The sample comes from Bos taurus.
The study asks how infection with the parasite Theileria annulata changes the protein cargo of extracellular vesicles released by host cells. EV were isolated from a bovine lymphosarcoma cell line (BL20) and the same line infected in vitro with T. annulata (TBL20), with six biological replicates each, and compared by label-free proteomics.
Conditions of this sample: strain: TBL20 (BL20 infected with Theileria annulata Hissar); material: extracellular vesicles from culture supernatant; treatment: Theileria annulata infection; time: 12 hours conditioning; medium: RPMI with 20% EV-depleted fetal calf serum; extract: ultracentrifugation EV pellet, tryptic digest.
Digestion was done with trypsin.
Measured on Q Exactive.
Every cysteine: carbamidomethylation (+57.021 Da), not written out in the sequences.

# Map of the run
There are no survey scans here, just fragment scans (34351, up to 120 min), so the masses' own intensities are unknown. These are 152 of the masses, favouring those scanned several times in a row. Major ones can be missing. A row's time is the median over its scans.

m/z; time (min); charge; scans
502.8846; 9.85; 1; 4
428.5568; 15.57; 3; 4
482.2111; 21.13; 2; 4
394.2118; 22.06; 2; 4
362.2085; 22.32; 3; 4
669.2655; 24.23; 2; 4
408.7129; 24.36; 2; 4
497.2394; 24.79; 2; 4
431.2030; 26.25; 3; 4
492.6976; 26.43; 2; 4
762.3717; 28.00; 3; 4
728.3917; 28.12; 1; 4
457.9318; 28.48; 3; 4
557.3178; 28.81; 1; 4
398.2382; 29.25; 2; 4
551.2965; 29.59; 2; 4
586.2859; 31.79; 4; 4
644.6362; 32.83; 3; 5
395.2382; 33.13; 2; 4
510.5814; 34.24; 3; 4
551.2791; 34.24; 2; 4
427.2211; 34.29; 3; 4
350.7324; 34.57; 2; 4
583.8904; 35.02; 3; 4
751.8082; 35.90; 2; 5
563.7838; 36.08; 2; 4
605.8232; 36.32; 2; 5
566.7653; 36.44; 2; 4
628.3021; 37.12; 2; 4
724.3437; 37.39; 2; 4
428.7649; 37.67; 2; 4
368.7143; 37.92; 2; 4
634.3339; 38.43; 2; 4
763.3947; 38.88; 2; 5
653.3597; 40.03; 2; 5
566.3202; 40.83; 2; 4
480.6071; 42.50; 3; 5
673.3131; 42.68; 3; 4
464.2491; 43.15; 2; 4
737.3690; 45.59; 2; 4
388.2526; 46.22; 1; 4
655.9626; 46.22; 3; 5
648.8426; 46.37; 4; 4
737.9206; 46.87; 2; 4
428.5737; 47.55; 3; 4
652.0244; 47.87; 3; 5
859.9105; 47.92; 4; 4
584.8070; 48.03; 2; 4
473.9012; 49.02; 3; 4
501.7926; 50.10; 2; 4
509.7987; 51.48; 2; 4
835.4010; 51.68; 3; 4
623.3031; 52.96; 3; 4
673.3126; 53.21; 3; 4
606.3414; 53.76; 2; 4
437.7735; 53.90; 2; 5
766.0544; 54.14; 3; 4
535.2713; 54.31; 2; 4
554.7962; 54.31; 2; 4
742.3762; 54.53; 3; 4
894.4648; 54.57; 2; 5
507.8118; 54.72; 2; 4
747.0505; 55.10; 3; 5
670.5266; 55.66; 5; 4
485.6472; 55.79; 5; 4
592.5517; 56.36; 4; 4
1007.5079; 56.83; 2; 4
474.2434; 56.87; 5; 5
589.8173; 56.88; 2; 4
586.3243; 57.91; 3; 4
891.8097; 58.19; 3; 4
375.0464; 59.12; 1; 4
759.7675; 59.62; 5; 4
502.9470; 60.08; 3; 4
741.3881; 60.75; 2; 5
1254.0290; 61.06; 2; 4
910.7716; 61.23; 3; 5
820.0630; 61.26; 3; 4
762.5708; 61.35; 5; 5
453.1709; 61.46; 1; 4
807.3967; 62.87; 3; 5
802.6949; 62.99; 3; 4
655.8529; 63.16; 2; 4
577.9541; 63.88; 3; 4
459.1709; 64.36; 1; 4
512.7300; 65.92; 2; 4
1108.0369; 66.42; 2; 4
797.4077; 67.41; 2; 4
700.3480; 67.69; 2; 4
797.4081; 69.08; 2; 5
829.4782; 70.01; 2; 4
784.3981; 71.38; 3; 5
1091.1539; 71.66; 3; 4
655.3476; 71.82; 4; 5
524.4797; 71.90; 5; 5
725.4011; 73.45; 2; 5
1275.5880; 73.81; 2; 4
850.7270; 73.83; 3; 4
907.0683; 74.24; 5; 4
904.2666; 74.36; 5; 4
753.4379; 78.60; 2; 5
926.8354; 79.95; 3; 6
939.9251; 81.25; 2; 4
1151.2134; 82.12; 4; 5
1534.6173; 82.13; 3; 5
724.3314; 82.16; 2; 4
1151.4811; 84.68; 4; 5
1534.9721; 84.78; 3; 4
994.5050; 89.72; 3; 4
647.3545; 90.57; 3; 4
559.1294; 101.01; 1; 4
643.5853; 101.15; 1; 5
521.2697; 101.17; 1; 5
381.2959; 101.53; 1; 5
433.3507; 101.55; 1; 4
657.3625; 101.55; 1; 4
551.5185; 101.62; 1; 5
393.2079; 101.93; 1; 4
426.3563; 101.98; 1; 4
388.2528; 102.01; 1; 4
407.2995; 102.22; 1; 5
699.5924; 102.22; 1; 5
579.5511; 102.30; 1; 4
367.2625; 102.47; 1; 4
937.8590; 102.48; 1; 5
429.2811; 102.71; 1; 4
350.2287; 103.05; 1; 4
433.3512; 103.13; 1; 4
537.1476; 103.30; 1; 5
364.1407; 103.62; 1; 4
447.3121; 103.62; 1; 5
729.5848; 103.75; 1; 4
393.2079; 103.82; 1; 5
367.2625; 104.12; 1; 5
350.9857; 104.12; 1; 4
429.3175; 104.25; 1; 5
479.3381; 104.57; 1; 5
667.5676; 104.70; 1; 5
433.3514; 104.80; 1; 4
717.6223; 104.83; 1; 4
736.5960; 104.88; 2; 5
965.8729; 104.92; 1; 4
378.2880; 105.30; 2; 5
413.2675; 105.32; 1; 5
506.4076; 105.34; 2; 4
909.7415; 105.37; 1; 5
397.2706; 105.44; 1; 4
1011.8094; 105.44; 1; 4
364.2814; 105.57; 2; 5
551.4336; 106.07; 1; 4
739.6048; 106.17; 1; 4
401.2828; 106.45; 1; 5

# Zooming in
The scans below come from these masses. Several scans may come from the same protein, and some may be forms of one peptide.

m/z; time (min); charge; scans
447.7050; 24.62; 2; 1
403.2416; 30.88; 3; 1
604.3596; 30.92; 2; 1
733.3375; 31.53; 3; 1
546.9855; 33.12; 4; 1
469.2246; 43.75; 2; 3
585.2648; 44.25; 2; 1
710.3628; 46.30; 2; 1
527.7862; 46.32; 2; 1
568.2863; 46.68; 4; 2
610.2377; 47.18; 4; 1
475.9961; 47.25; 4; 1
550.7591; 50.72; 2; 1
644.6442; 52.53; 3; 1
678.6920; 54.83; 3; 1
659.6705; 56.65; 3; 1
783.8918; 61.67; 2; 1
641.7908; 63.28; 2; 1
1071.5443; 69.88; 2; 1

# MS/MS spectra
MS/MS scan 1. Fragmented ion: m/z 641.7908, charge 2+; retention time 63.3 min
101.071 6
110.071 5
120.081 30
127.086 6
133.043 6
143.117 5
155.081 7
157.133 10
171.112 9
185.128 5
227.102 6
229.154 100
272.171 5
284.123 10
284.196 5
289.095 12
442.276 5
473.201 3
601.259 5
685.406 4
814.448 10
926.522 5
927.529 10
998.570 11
Identified fragments: 229.154 (y2 +PL) | 155.081 (b2 +GP) | 284.123 (b3 +E) | 601.259 (b6-18) | 127.086 (a2) | 227.102 (PE internal) | 289.095 (CQ internal) | 101.071 (imm. Q) | 120.081 (imm. F) | 133.043 (imm. C(cam))
Possible identities:
- GPEYTACQFPL	0.50
From: Sodium/potassium-transporting ATPase subunit beta-3 (ATP1B3, Q3T0C6), if the peptide is right

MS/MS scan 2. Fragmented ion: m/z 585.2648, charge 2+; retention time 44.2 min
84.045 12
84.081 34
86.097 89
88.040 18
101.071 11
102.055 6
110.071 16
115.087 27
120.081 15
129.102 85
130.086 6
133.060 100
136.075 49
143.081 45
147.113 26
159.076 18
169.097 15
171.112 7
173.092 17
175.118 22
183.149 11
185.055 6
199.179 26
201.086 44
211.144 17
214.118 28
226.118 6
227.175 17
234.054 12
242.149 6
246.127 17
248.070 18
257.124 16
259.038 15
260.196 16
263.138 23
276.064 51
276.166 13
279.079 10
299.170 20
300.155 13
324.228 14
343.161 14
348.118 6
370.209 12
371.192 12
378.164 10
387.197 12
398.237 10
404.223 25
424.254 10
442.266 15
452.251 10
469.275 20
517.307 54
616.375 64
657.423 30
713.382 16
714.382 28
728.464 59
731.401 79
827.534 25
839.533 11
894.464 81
Identified fragments: 175.118 (y1 +R) | 276.166 (y2 +T) | 404.223 (y3 +Q) | 517.307 (y4 +L) | 616.375 (y5 +V) | 731.401 (y6 +D) | 894.464 (y7 +Y) | 276.064 (b2 +DC) | 387.197 (y3-17) | 88.040 (a1) | 248.070 (a2) | 378.164 (YDV internal) | 442.266 (VLQT internal) | 84.045 (imm. Q-17) | 86.097 (imm. L/I) | 101.071 (imm. Q) | 136.075 (imm. Y)
Possible identities:
- DCYDVLQTR	0.99
From: Fibrinogen alpha chain (FGA, F6QND5)

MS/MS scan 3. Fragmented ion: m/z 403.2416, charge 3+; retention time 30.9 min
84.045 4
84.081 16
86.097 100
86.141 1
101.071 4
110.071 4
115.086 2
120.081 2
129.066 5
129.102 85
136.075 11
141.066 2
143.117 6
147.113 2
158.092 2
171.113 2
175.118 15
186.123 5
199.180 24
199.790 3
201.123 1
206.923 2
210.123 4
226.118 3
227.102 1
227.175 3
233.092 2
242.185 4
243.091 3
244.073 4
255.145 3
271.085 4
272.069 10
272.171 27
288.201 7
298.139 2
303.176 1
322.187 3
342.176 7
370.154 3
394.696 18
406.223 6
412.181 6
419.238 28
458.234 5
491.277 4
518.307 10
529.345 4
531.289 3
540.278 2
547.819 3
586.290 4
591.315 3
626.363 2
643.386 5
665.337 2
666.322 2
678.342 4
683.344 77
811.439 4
Identified fragments: 175.118 (y1 +R) | 272.171 (y2 +P) | 458.234 (y4 +GE) | 586.290 (y5 +Q) | 683.344 (y6 +P) | 342.176 (y6^2) | 811.439 (y7 +K) | 406.223 (y7^2) | 491.277 (y9^2 +GL) | 547.819 (y10^2 +I) | 227.175 (b2 +II) | 158.092 (y1-17) | 255.145 (y2-17) | 665.337 (y6-18) | 666.322 (y6-17) | 199.180 (a2) | 143.117 (IG-28 internal) | 171.113 (IG internal) | 226.118 (PQ internal) | 227.102 (EP internal) | 242.185 (LK internal) | 412.181 (PQGE internal) | 84.045 (imm. E-18) | 84.081 (imm. K-17) | 86.097 (imm. L/I) | 101.071 (imm. Q)
Possible identities:
- IIGLKPQGEPR	0.99
From: Sodium/potassium-transporting ATPase subunit beta-3 (ATP1B3, Q3T0C6)

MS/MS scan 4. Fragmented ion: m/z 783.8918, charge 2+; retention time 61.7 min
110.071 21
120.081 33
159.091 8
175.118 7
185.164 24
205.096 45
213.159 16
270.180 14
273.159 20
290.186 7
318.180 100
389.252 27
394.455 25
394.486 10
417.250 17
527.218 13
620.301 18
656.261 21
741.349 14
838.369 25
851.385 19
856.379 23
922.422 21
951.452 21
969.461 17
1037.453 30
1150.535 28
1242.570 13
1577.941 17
Identified fragments: 620.301 (y5) | 851.385 (y8 +GSS) | 922.422 (y9 +A) | 1037.453 (y10 +D) | 1150.535 (y11 +L) | 205.096 (b2 +FG) | 318.180 (b3 +I) | 417.250 (b4 +V) | 290.186 (a3) | 389.252 (a4) | 185.164 (IV-28 internal) | 213.159 (IV internal) | 270.180 (GIV internal) | 110.071 (imm. H) | 120.081 (imm. F)
Possible identities:
- FGIVLDAGSSHTSLY	0.99
From: Ectonucleoside triphosphate diphosphohydrolase 1 (ENTPD1, O18956)

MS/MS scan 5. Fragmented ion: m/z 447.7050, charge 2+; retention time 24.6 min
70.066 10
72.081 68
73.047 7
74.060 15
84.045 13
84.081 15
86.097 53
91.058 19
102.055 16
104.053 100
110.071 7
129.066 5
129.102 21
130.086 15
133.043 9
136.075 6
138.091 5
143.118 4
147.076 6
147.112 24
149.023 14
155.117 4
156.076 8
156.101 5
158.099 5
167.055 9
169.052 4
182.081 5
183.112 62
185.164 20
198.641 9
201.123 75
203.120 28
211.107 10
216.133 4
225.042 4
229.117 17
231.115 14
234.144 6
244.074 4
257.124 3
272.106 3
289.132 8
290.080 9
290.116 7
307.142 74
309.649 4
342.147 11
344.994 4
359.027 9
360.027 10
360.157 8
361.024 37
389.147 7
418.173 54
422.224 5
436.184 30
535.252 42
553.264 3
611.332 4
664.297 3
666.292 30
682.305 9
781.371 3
Identified fragments: 147.112 (y1 +K) | 307.142 (y2 +C) | 436.184 (y3 +E) | 535.252 (y4 +V) | 666.292 (y5 +M) | 229.117 (b2 +EV) | 360.157 (b3 +M) | 129.102 (y1-18) | 130.086 (y1-17) | 289.132 (y2-18) | 290.116 (y2-17) | 418.173 (y3-18) | 211.107 (b2-18) | 342.147 (b3-18) | 102.055 (a1) | 201.123 (a2) | 203.120 (VM-28 internal) | 231.115 (VM internal) | 290.080 (EC internal) | 389.147 (VEC internal) | 72.081 (imm. V) | 84.045 (imm. E-18) | 84.081 (imm. K-17) | 104.053 (imm. M) | 133.043 (imm. C(cam))
Possible identities:
- EVMVECK	0.99
From: Sodium/potassium-transporting ATPase subunit beta-3 (ATP1B3, Q3T0C6)
Another precursor seems to contribute: IVEMSTSK (2+), giving 234.144 (y2) | 422.224 (y4) | 553.264 (y5) | 682.305 (y6) | 781.371 (y7)

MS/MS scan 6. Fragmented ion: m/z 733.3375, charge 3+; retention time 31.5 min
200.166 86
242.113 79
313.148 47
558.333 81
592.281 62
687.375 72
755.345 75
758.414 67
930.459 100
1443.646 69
Identified fragments: 558.333 (y5) | 687.375 (y6 +E) | 758.414 (y7 +A) | 930.459 (y9 +GD) | 1443.646 (y15) | 242.113 (b2 +(+42.01)-AQ) | 313.148 (b3 +A) | 592.281 (b6 +AAH) | 755.345 (b7 +Y)
Possible identities:
- (+42.01)-AQAAAHYPGACGAGDAETGKPR	0.90
From: GDP-mannose 4,6 dehydratase (GMDS, A0AAA9TUZ6)

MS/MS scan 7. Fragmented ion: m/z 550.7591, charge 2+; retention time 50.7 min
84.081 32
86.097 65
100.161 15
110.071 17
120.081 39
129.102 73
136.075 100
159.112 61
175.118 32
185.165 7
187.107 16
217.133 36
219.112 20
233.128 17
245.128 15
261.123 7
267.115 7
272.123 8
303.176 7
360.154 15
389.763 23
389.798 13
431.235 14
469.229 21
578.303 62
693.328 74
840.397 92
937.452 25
Identified fragments: 175.118 (y1 +R) | 303.176 (y3 +GA) | 431.235 (y4 +Q) | 578.303 (y5 +F) | 693.328 (y6 +D) | 840.397 (y7 +F) | 937.452 (y8 +P) | 469.229 (y8^2) | 261.123 (b2 +YP) | 233.128 (a2) | 217.133 (PF-28 internal) | 245.128 (PF internal) | 360.154 (PFD internal) | 120.081 (imm. F) | 136.075 (imm. Y)
Possible identities:
- YPFDFQGAR	0.99
From: Ectonucleoside triphosphate diphosphohydrolase 1 (ENTPD1, O18956)

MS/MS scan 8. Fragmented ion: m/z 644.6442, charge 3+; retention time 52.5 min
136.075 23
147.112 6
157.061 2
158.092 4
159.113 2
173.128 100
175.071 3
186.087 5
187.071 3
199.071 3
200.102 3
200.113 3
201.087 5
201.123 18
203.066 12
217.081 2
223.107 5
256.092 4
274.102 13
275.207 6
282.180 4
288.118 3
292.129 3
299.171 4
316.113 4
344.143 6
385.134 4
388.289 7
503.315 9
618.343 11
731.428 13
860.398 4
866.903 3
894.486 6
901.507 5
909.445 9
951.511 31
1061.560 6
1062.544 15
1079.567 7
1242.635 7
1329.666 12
Identified fragments: 147.112 (y1 +K) | 275.207 (y2 +K) | 388.289 (y3 +L) | 503.315 (y4 +D) | 618.343 (y5 +D) | 731.428 (y6 +I) | 894.486 (y7 +Y) | 951.511 (y8 +G) | 1079.567 (y9 +Q) | 1242.635 (y10 +Y) | 1329.666 (y11 +S) | 201.123 (b2 +SL) | 1061.560 (y9-18) | 1062.544 (y9-17) | 173.128 (a2) | 158.092 (QG-28 internal) | 175.071 (SD-28 internal) | 186.087 (QG internal) | 187.071 (DA internal) | 199.071 (ES-18 internal) | 201.087 (AE internal) | 203.066 (SD internal) | 217.081 (ES internal) | 256.092 (SDA-18 internal) | 274.102 (SDA internal) | 288.118 (AES internal) | 292.129 (YQ internal) | 316.113 (DAE internal) | 344.143 (IDD internal) | 136.075 (imm. Y)
Possible identities:
- SLSDAESYQGYIDDLKK	0.99
From: Sodium/potassium-transporting ATPase subunit beta-3 (ATP1B3, Q3T0C6)

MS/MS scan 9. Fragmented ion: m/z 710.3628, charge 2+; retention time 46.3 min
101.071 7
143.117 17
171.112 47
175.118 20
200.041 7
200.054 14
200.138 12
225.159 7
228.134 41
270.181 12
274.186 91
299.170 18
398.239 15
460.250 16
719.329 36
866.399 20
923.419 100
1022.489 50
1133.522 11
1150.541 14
Identified fragments: 175.118 (y1 +R) | 274.186 (y2 +V) | 460.250 (y4 +AD) | 719.329 (y7 +GSD) | 866.399 (y8 +F) | 923.419 (y9 +G) | 1022.489 (y10 +V) | 1150.541 (y11 +Q) | 171.112 (b2 +VA) | 270.181 (b3 +V) | 398.239 (b4 +Q) | 1133.522 (y11-17) | 143.117 (a2) | 200.138 (VQ-28 internal) | 228.134 (VQ internal) | 299.170 (AVQ internal) | 101.071 (imm. Q)
Possible identities:
- VAVQVGFGSDADVR	0.99
From: Sodium/potassium-transporting ATPase subunit beta-3 (ATP1B3, Q3T0C6)

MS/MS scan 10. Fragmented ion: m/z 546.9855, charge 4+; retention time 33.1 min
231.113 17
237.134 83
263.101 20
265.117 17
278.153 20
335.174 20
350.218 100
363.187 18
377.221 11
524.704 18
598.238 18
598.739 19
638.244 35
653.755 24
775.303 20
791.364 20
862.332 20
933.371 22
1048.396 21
Identified fragments: 363.187 (y3 +SEK) | 638.244 (y5 +CD) | 775.303 (y6 +H) | 862.332 (y7 +S) | 933.371 (y8 +A) | 1048.396 (y9 +D) | 524.704 (y9^2) | 598.238 (y10^2 +F) | 237.134 (b2 +VH) | 350.218 (b3 +I) | 791.364 (b7) | 653.755 (y11-17^2) | 263.101 (FD internal) | 598.739 (y10^2 iso1)
Possible identities:
- VHIPNDDAQFDASHCDSEK	0.99
From: Histone-binding protein RBBP7 (RBBP7, Q3SWX8)

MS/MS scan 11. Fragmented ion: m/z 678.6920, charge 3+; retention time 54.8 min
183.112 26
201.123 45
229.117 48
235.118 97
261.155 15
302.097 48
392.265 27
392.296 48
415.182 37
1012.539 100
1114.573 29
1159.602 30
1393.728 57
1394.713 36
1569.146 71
Identified fragments: 261.155 (y2 +NK) | 1012.539 (y9) | 1159.602 (y10 +F) | 1393.728 (y12 +PH) | 229.117 (b2 +LD) | 415.182 (b4 +GE) | 201.123 (a2) | 235.118 (PH internal) | 302.097 (DGE internal)
Possible identities:
- LDGEIIPHFPANQEVLNK	0.90
From: Adenylosuccinate synthetase isozyme 2 (ADSS2, A7MBG0)

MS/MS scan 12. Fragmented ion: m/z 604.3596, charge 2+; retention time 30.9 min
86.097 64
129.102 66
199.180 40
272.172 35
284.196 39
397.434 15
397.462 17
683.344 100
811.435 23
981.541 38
The same neutral mass as scan 3, in a different charge state and at about the same time. Recurring here: scan 3's y2, y6 and y7.
Identified fragments: 272.172 (y2 +PR) | 683.344 (y6) | 811.435 (y7 +K) | 981.541 (y9 +GL) | 284.196 (b3 +IIG) | 199.180 (a2) | 86.097 (imm. L/I)
Possible identities:
- IIGLKPQGEPR	0.99
From: Sodium/potassium-transporting ATPase subunit beta-3 (ATP1B3, Q3T0C6)

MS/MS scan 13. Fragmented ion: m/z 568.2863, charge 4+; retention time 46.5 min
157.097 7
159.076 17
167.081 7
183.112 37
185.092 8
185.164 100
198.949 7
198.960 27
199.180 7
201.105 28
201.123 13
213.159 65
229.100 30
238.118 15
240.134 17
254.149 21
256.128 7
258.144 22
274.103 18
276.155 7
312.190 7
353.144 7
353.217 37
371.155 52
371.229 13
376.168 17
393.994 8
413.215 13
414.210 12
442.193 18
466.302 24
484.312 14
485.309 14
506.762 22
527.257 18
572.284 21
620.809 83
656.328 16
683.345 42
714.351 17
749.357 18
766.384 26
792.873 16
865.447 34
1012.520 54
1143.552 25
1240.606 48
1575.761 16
Identified fragments: 1012.520 (y8) | 506.762 (y8^2) | 1143.552 (y9 +M) | 572.284 (y9^2) | 159.076 (b2 +GT) | 258.144 (b3 +V) | 371.229 (b4 +L) | 240.134 (b3-18) | 353.217 (b4-18) | 1240.606 (b12-17)
Possible identities:
- GTVLAEDQLAQMSKQLDM(+15.99)FK as its M+1 isotope	0.80
From: Vacuolar-sorting protein SNF8 (SNF8, A0A3Q1MMK5), if the peptide is right

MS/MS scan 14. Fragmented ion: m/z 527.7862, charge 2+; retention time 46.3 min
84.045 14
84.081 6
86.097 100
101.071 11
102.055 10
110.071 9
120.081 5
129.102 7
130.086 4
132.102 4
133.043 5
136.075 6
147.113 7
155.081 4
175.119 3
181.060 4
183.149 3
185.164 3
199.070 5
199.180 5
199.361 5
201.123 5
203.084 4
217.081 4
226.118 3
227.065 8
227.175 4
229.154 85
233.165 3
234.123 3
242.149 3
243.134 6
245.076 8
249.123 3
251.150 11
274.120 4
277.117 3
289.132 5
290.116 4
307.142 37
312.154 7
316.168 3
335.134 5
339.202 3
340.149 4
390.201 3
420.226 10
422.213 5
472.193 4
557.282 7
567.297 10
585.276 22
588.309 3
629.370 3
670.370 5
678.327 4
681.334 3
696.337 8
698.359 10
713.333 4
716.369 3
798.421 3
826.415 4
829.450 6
Identified fragments: 132.102 (y1 +L) | 229.154 (y2 +P) | 251.150 (b2 +LH) | 422.213 (b4 +GN) | 585.276 (b5 +Y) | 698.359 (b6 +L) | 826.415 (b7 +Q) | 339.202 (y3-18) | 681.334 (b6-17) | 557.282 (a5) | 798.421 (a7) | 226.118 (QP internal) | 242.149 (LQ internal) | 335.134 (GNY internal) | 472.193 (HGNY internal) | 84.045 (imm. Q-17) | 86.097 (imm. L/I) | 101.071 (imm. Q) | 110.071 (imm. H) | 136.075 (imm. Y)
Possible identities:
- LHGNYLQPL	0.99
From: Sodium/potassium-transporting ATPase subunit beta-3 (ATP1B3, Q3T0C6)

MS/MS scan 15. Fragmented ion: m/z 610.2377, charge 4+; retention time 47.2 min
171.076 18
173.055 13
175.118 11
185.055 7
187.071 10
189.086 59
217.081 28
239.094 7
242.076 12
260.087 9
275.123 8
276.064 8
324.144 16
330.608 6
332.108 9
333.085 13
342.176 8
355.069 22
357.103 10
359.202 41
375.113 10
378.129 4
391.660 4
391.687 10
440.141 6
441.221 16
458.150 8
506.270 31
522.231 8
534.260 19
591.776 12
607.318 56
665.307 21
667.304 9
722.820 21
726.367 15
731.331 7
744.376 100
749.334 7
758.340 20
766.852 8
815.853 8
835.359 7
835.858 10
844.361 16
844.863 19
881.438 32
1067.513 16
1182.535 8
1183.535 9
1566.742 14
Identified fragments: 175.118 (y1 +R) | 359.202 (y3 +PS) | 506.270 (y4 +F) | 607.318 (y5 +T) | 744.376 (y6 +H) | 881.438 (y7 +H) | 441.221 (y7^2) | 1067.513 (y8 +W) | 534.260 (y8^2) | 1182.535 (y9 +D) | 591.776 (y9^2) | 665.307 (y10^2 +F) | 722.820 (y11^2 +D) | 758.340 (y12^2 +A) | 815.853 (y13^2 +D) | 844.361 (y14^2 +G) | 217.081 (b2 +SE) | 332.108 (b3 +D) | 342.176 (y3-17) | 726.367 (y6-18) | 749.334 (y12-18^2) | 835.359 (y14-18^2) | 458.150 (b5-18) | 189.086 (a2) | 173.055 (DG internal) | 187.071 (DA internal) | 242.076 (DGS-18 internal) | 260.087 (DGS internal) | 275.123 (HH internal) | 276.064 (DC internal) | 324.144 (WH internal) | 333.085 (DCG internal) | 375.113 (DGSD internal) | 378.129 (DFD internal) | 835.858 (y14-18^2 iso1) | 844.863 (y14^2 iso1) | 1183.535 (y9 iso1)
Possible identities:
- SEDGSDCGDADFDWHHTFPSR	0.99
From: Fibrinogen alpha chain (FGA, F6QND5)

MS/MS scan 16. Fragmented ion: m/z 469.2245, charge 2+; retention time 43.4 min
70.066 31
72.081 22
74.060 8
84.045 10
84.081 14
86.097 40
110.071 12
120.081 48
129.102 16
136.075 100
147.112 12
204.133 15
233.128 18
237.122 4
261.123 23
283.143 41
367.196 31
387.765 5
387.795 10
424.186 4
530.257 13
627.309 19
Identified fragments: 147.112 (y1 +K) | 204.133 (y2 +G) | 367.196 (y3 +Y) | 530.257 (y4 +Y) | 627.309 (y5 +P) | 129.102 (y1-18) | 283.143 (a2) | 233.128 (PY-28 internal) | 261.123 (PY internal) | 424.186 (PYY internal) | 70.066 (imm. P) | 84.081 (imm. K-17) | 120.081 (imm. F) | 136.075 (imm. Y)
Possible identities:
- YFPYYGK	0.99
From: Sodium/potassium-transporting ATPase subunit beta-3 (ATP1B3, Q3T0C6) (or a close relative)

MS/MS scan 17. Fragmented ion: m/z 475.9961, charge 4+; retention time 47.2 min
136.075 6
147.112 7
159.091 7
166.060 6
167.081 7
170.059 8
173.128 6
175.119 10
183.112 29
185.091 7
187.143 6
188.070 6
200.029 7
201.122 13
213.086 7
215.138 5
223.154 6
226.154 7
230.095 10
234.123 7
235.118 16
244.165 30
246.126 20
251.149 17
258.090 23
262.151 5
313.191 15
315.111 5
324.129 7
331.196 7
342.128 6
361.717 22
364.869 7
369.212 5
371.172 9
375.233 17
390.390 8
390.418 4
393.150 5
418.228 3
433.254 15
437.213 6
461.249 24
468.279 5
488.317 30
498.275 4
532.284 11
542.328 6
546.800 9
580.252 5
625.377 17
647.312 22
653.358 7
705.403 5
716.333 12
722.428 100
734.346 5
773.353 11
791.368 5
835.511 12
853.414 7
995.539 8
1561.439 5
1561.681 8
Identified fragments: 175.119 (y1 +R) | 262.151 (y2 +S) | 375.233 (y3 +L) | 488.317 (y4 +L) | 625.377 (y5 +H) | 313.191 (y5^2) | 722.428 (y6 +P) | 361.717 (y6^2) | 835.511 (y7 +L) | 995.539 (y8 +C) | 498.275 (y8^2) | 546.800 (y9^2 +P) | 364.869 (y9^3) | 705.403 (y6-17) | 461.249 (b4-18) | 532.284 (b5-18) | 647.312 (b6-18) | 734.346 (b7-18) | 791.368 (b8-18) | 201.122 (a2) | 223.154 (LH-28 internal) | 230.095 (PC-28 internal) | 235.118 (PH internal) | 251.149 (LH internal) | 258.090 (PC internal) | 315.111 (GPC internal) | 324.129 (HAD internal) | 371.172 (PCL internal) | 437.213 (LHAD internal)
Possible identities:
- EVLHADSGPCLPHLLSR	0.99
From: Alpha-2-antiplasmin (SERPINF2, P28800)

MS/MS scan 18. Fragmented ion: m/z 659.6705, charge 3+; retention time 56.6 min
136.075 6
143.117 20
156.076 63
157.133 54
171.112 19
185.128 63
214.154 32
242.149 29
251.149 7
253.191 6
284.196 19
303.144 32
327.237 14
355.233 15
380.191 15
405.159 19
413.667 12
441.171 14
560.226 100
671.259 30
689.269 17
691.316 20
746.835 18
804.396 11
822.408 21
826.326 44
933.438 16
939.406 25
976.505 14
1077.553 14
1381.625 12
Identified fragments: 156.076 (y1 +H) | 303.144 (y2 +F) | 560.226 (y4 +PC) | 689.269 (y5 +E) | 826.326 (y6 +H) | 413.667 (y6^2) | 939.406 (y7 +I) | 1381.625 (y12) | 691.316 (y12^2) | 185.128 (b2 +LA) | 355.233 (b4 +LG) | 671.259 (y5-18) | 746.835 (y13-17^2) | 157.133 (a2) | 327.237 (a4) | 143.117 (LG-28 internal) | 171.112 (LG internal) | 214.154 (LQ-28 internal) | 242.149 (LQ internal) | 251.149 (IH internal) | 284.196 (LGL internal) | 380.191 (IHE internal) | 405.159 (PCF internal)
Possible identities:
- LALGLQGTNGIIHEPCFH	0.99
From: Ectonucleoside triphosphate diphosphohydrolase 1 (ENTPD1, O18956)

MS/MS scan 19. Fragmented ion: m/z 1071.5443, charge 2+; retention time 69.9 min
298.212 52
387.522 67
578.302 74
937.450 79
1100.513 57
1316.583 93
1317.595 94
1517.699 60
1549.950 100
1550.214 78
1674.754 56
Identified fragments: 578.302 (y5) | 937.450 (y8 +PFD) | 1100.513 (y9 +Y) | 1316.583 (y11 +SE) | 298.212 (b3 +ILA) | 1317.595 (y11 iso1)
Possible identities:
- ILAAVASSISEYPFDFQGAR	0.90
From: Ectonucleoside triphosphate diphosphohydrolase 1 (ENTPD1, O18956)

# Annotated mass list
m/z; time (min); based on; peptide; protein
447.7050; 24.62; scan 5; EVMVECK; ATP1B3
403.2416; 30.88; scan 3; IIGLKPQGEPR; ATP1B3
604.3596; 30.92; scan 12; IIGLKPQGEPR; ATP1B3
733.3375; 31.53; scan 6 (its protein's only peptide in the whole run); (+42.01)-AQAAAHYPGACGAGDAETGKPR; GMDS (rests on one peptide)
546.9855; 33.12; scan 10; VHIPNDDAQFDASHCDSEK; RBBP7
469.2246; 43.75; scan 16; YFPYYGK; ATP1B3 (or a close relative)
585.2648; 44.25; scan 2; DCYDVLQTR; FGA
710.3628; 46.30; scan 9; VAVQVGFGSDADVR; ATP1B3
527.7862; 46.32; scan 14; LHGNYLQPL; ATP1B3
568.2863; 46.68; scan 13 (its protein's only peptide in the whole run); GTVLAEDQLAQMSKQLDM(+15.99)FK as its M+1 isotope (uncertain); SNF8, if the peptide is right (rests on one peptide)
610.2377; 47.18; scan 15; SEDGSDCGDADFDWHHTFPSR; FGA
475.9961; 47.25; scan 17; EVLHADSGPCLPHLLSR; SERPINF2
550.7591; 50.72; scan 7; YPFDFQGAR; ENTPD1
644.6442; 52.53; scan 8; SLSDAESYQGYIDDLKK; ATP1B3
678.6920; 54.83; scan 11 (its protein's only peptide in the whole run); LDGEIIPHFPANQEVLNK; ADSS2 (rests on one peptide)
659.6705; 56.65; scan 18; LALGLQGTNGIIHEPCFH; ENTPD1
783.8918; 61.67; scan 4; FGIVLDAGSSHTSLY; ENTPD1
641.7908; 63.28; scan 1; GPEYTACQFPL (uncertain); ATP1B3, if the peptide is right
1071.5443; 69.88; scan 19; ILAAVASSISEYPFDFQGAR; ENTPD1

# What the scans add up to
- Scans 2 and 15: 2 peptides of Fibrinogen alpha chain (FGA, F6QND5). These scans cover residues 505-525 and 628-636 of its 863 residues.
- Scans 3, 5, 8, 9, 12, 14 and 16: 6 peptides of Sodium/potassium-transporting ATPase subunit beta-3 (ATP1B3, Q3T0C6). These scans cover residues 96-112, 178-188, 214-220 and 222-251 of its 279 residues. 1 of the peptides could also come from a close relative. Scan 1 may belong here too.
- Scans 4, 7, 18 and 19: 4 peptides of Ectonucleoside triphosphate diphosphohydrolase 1 (ENTPD1, O18956). These scans cover residues 49-63, 148-167 and 266-283 of its 513 residues.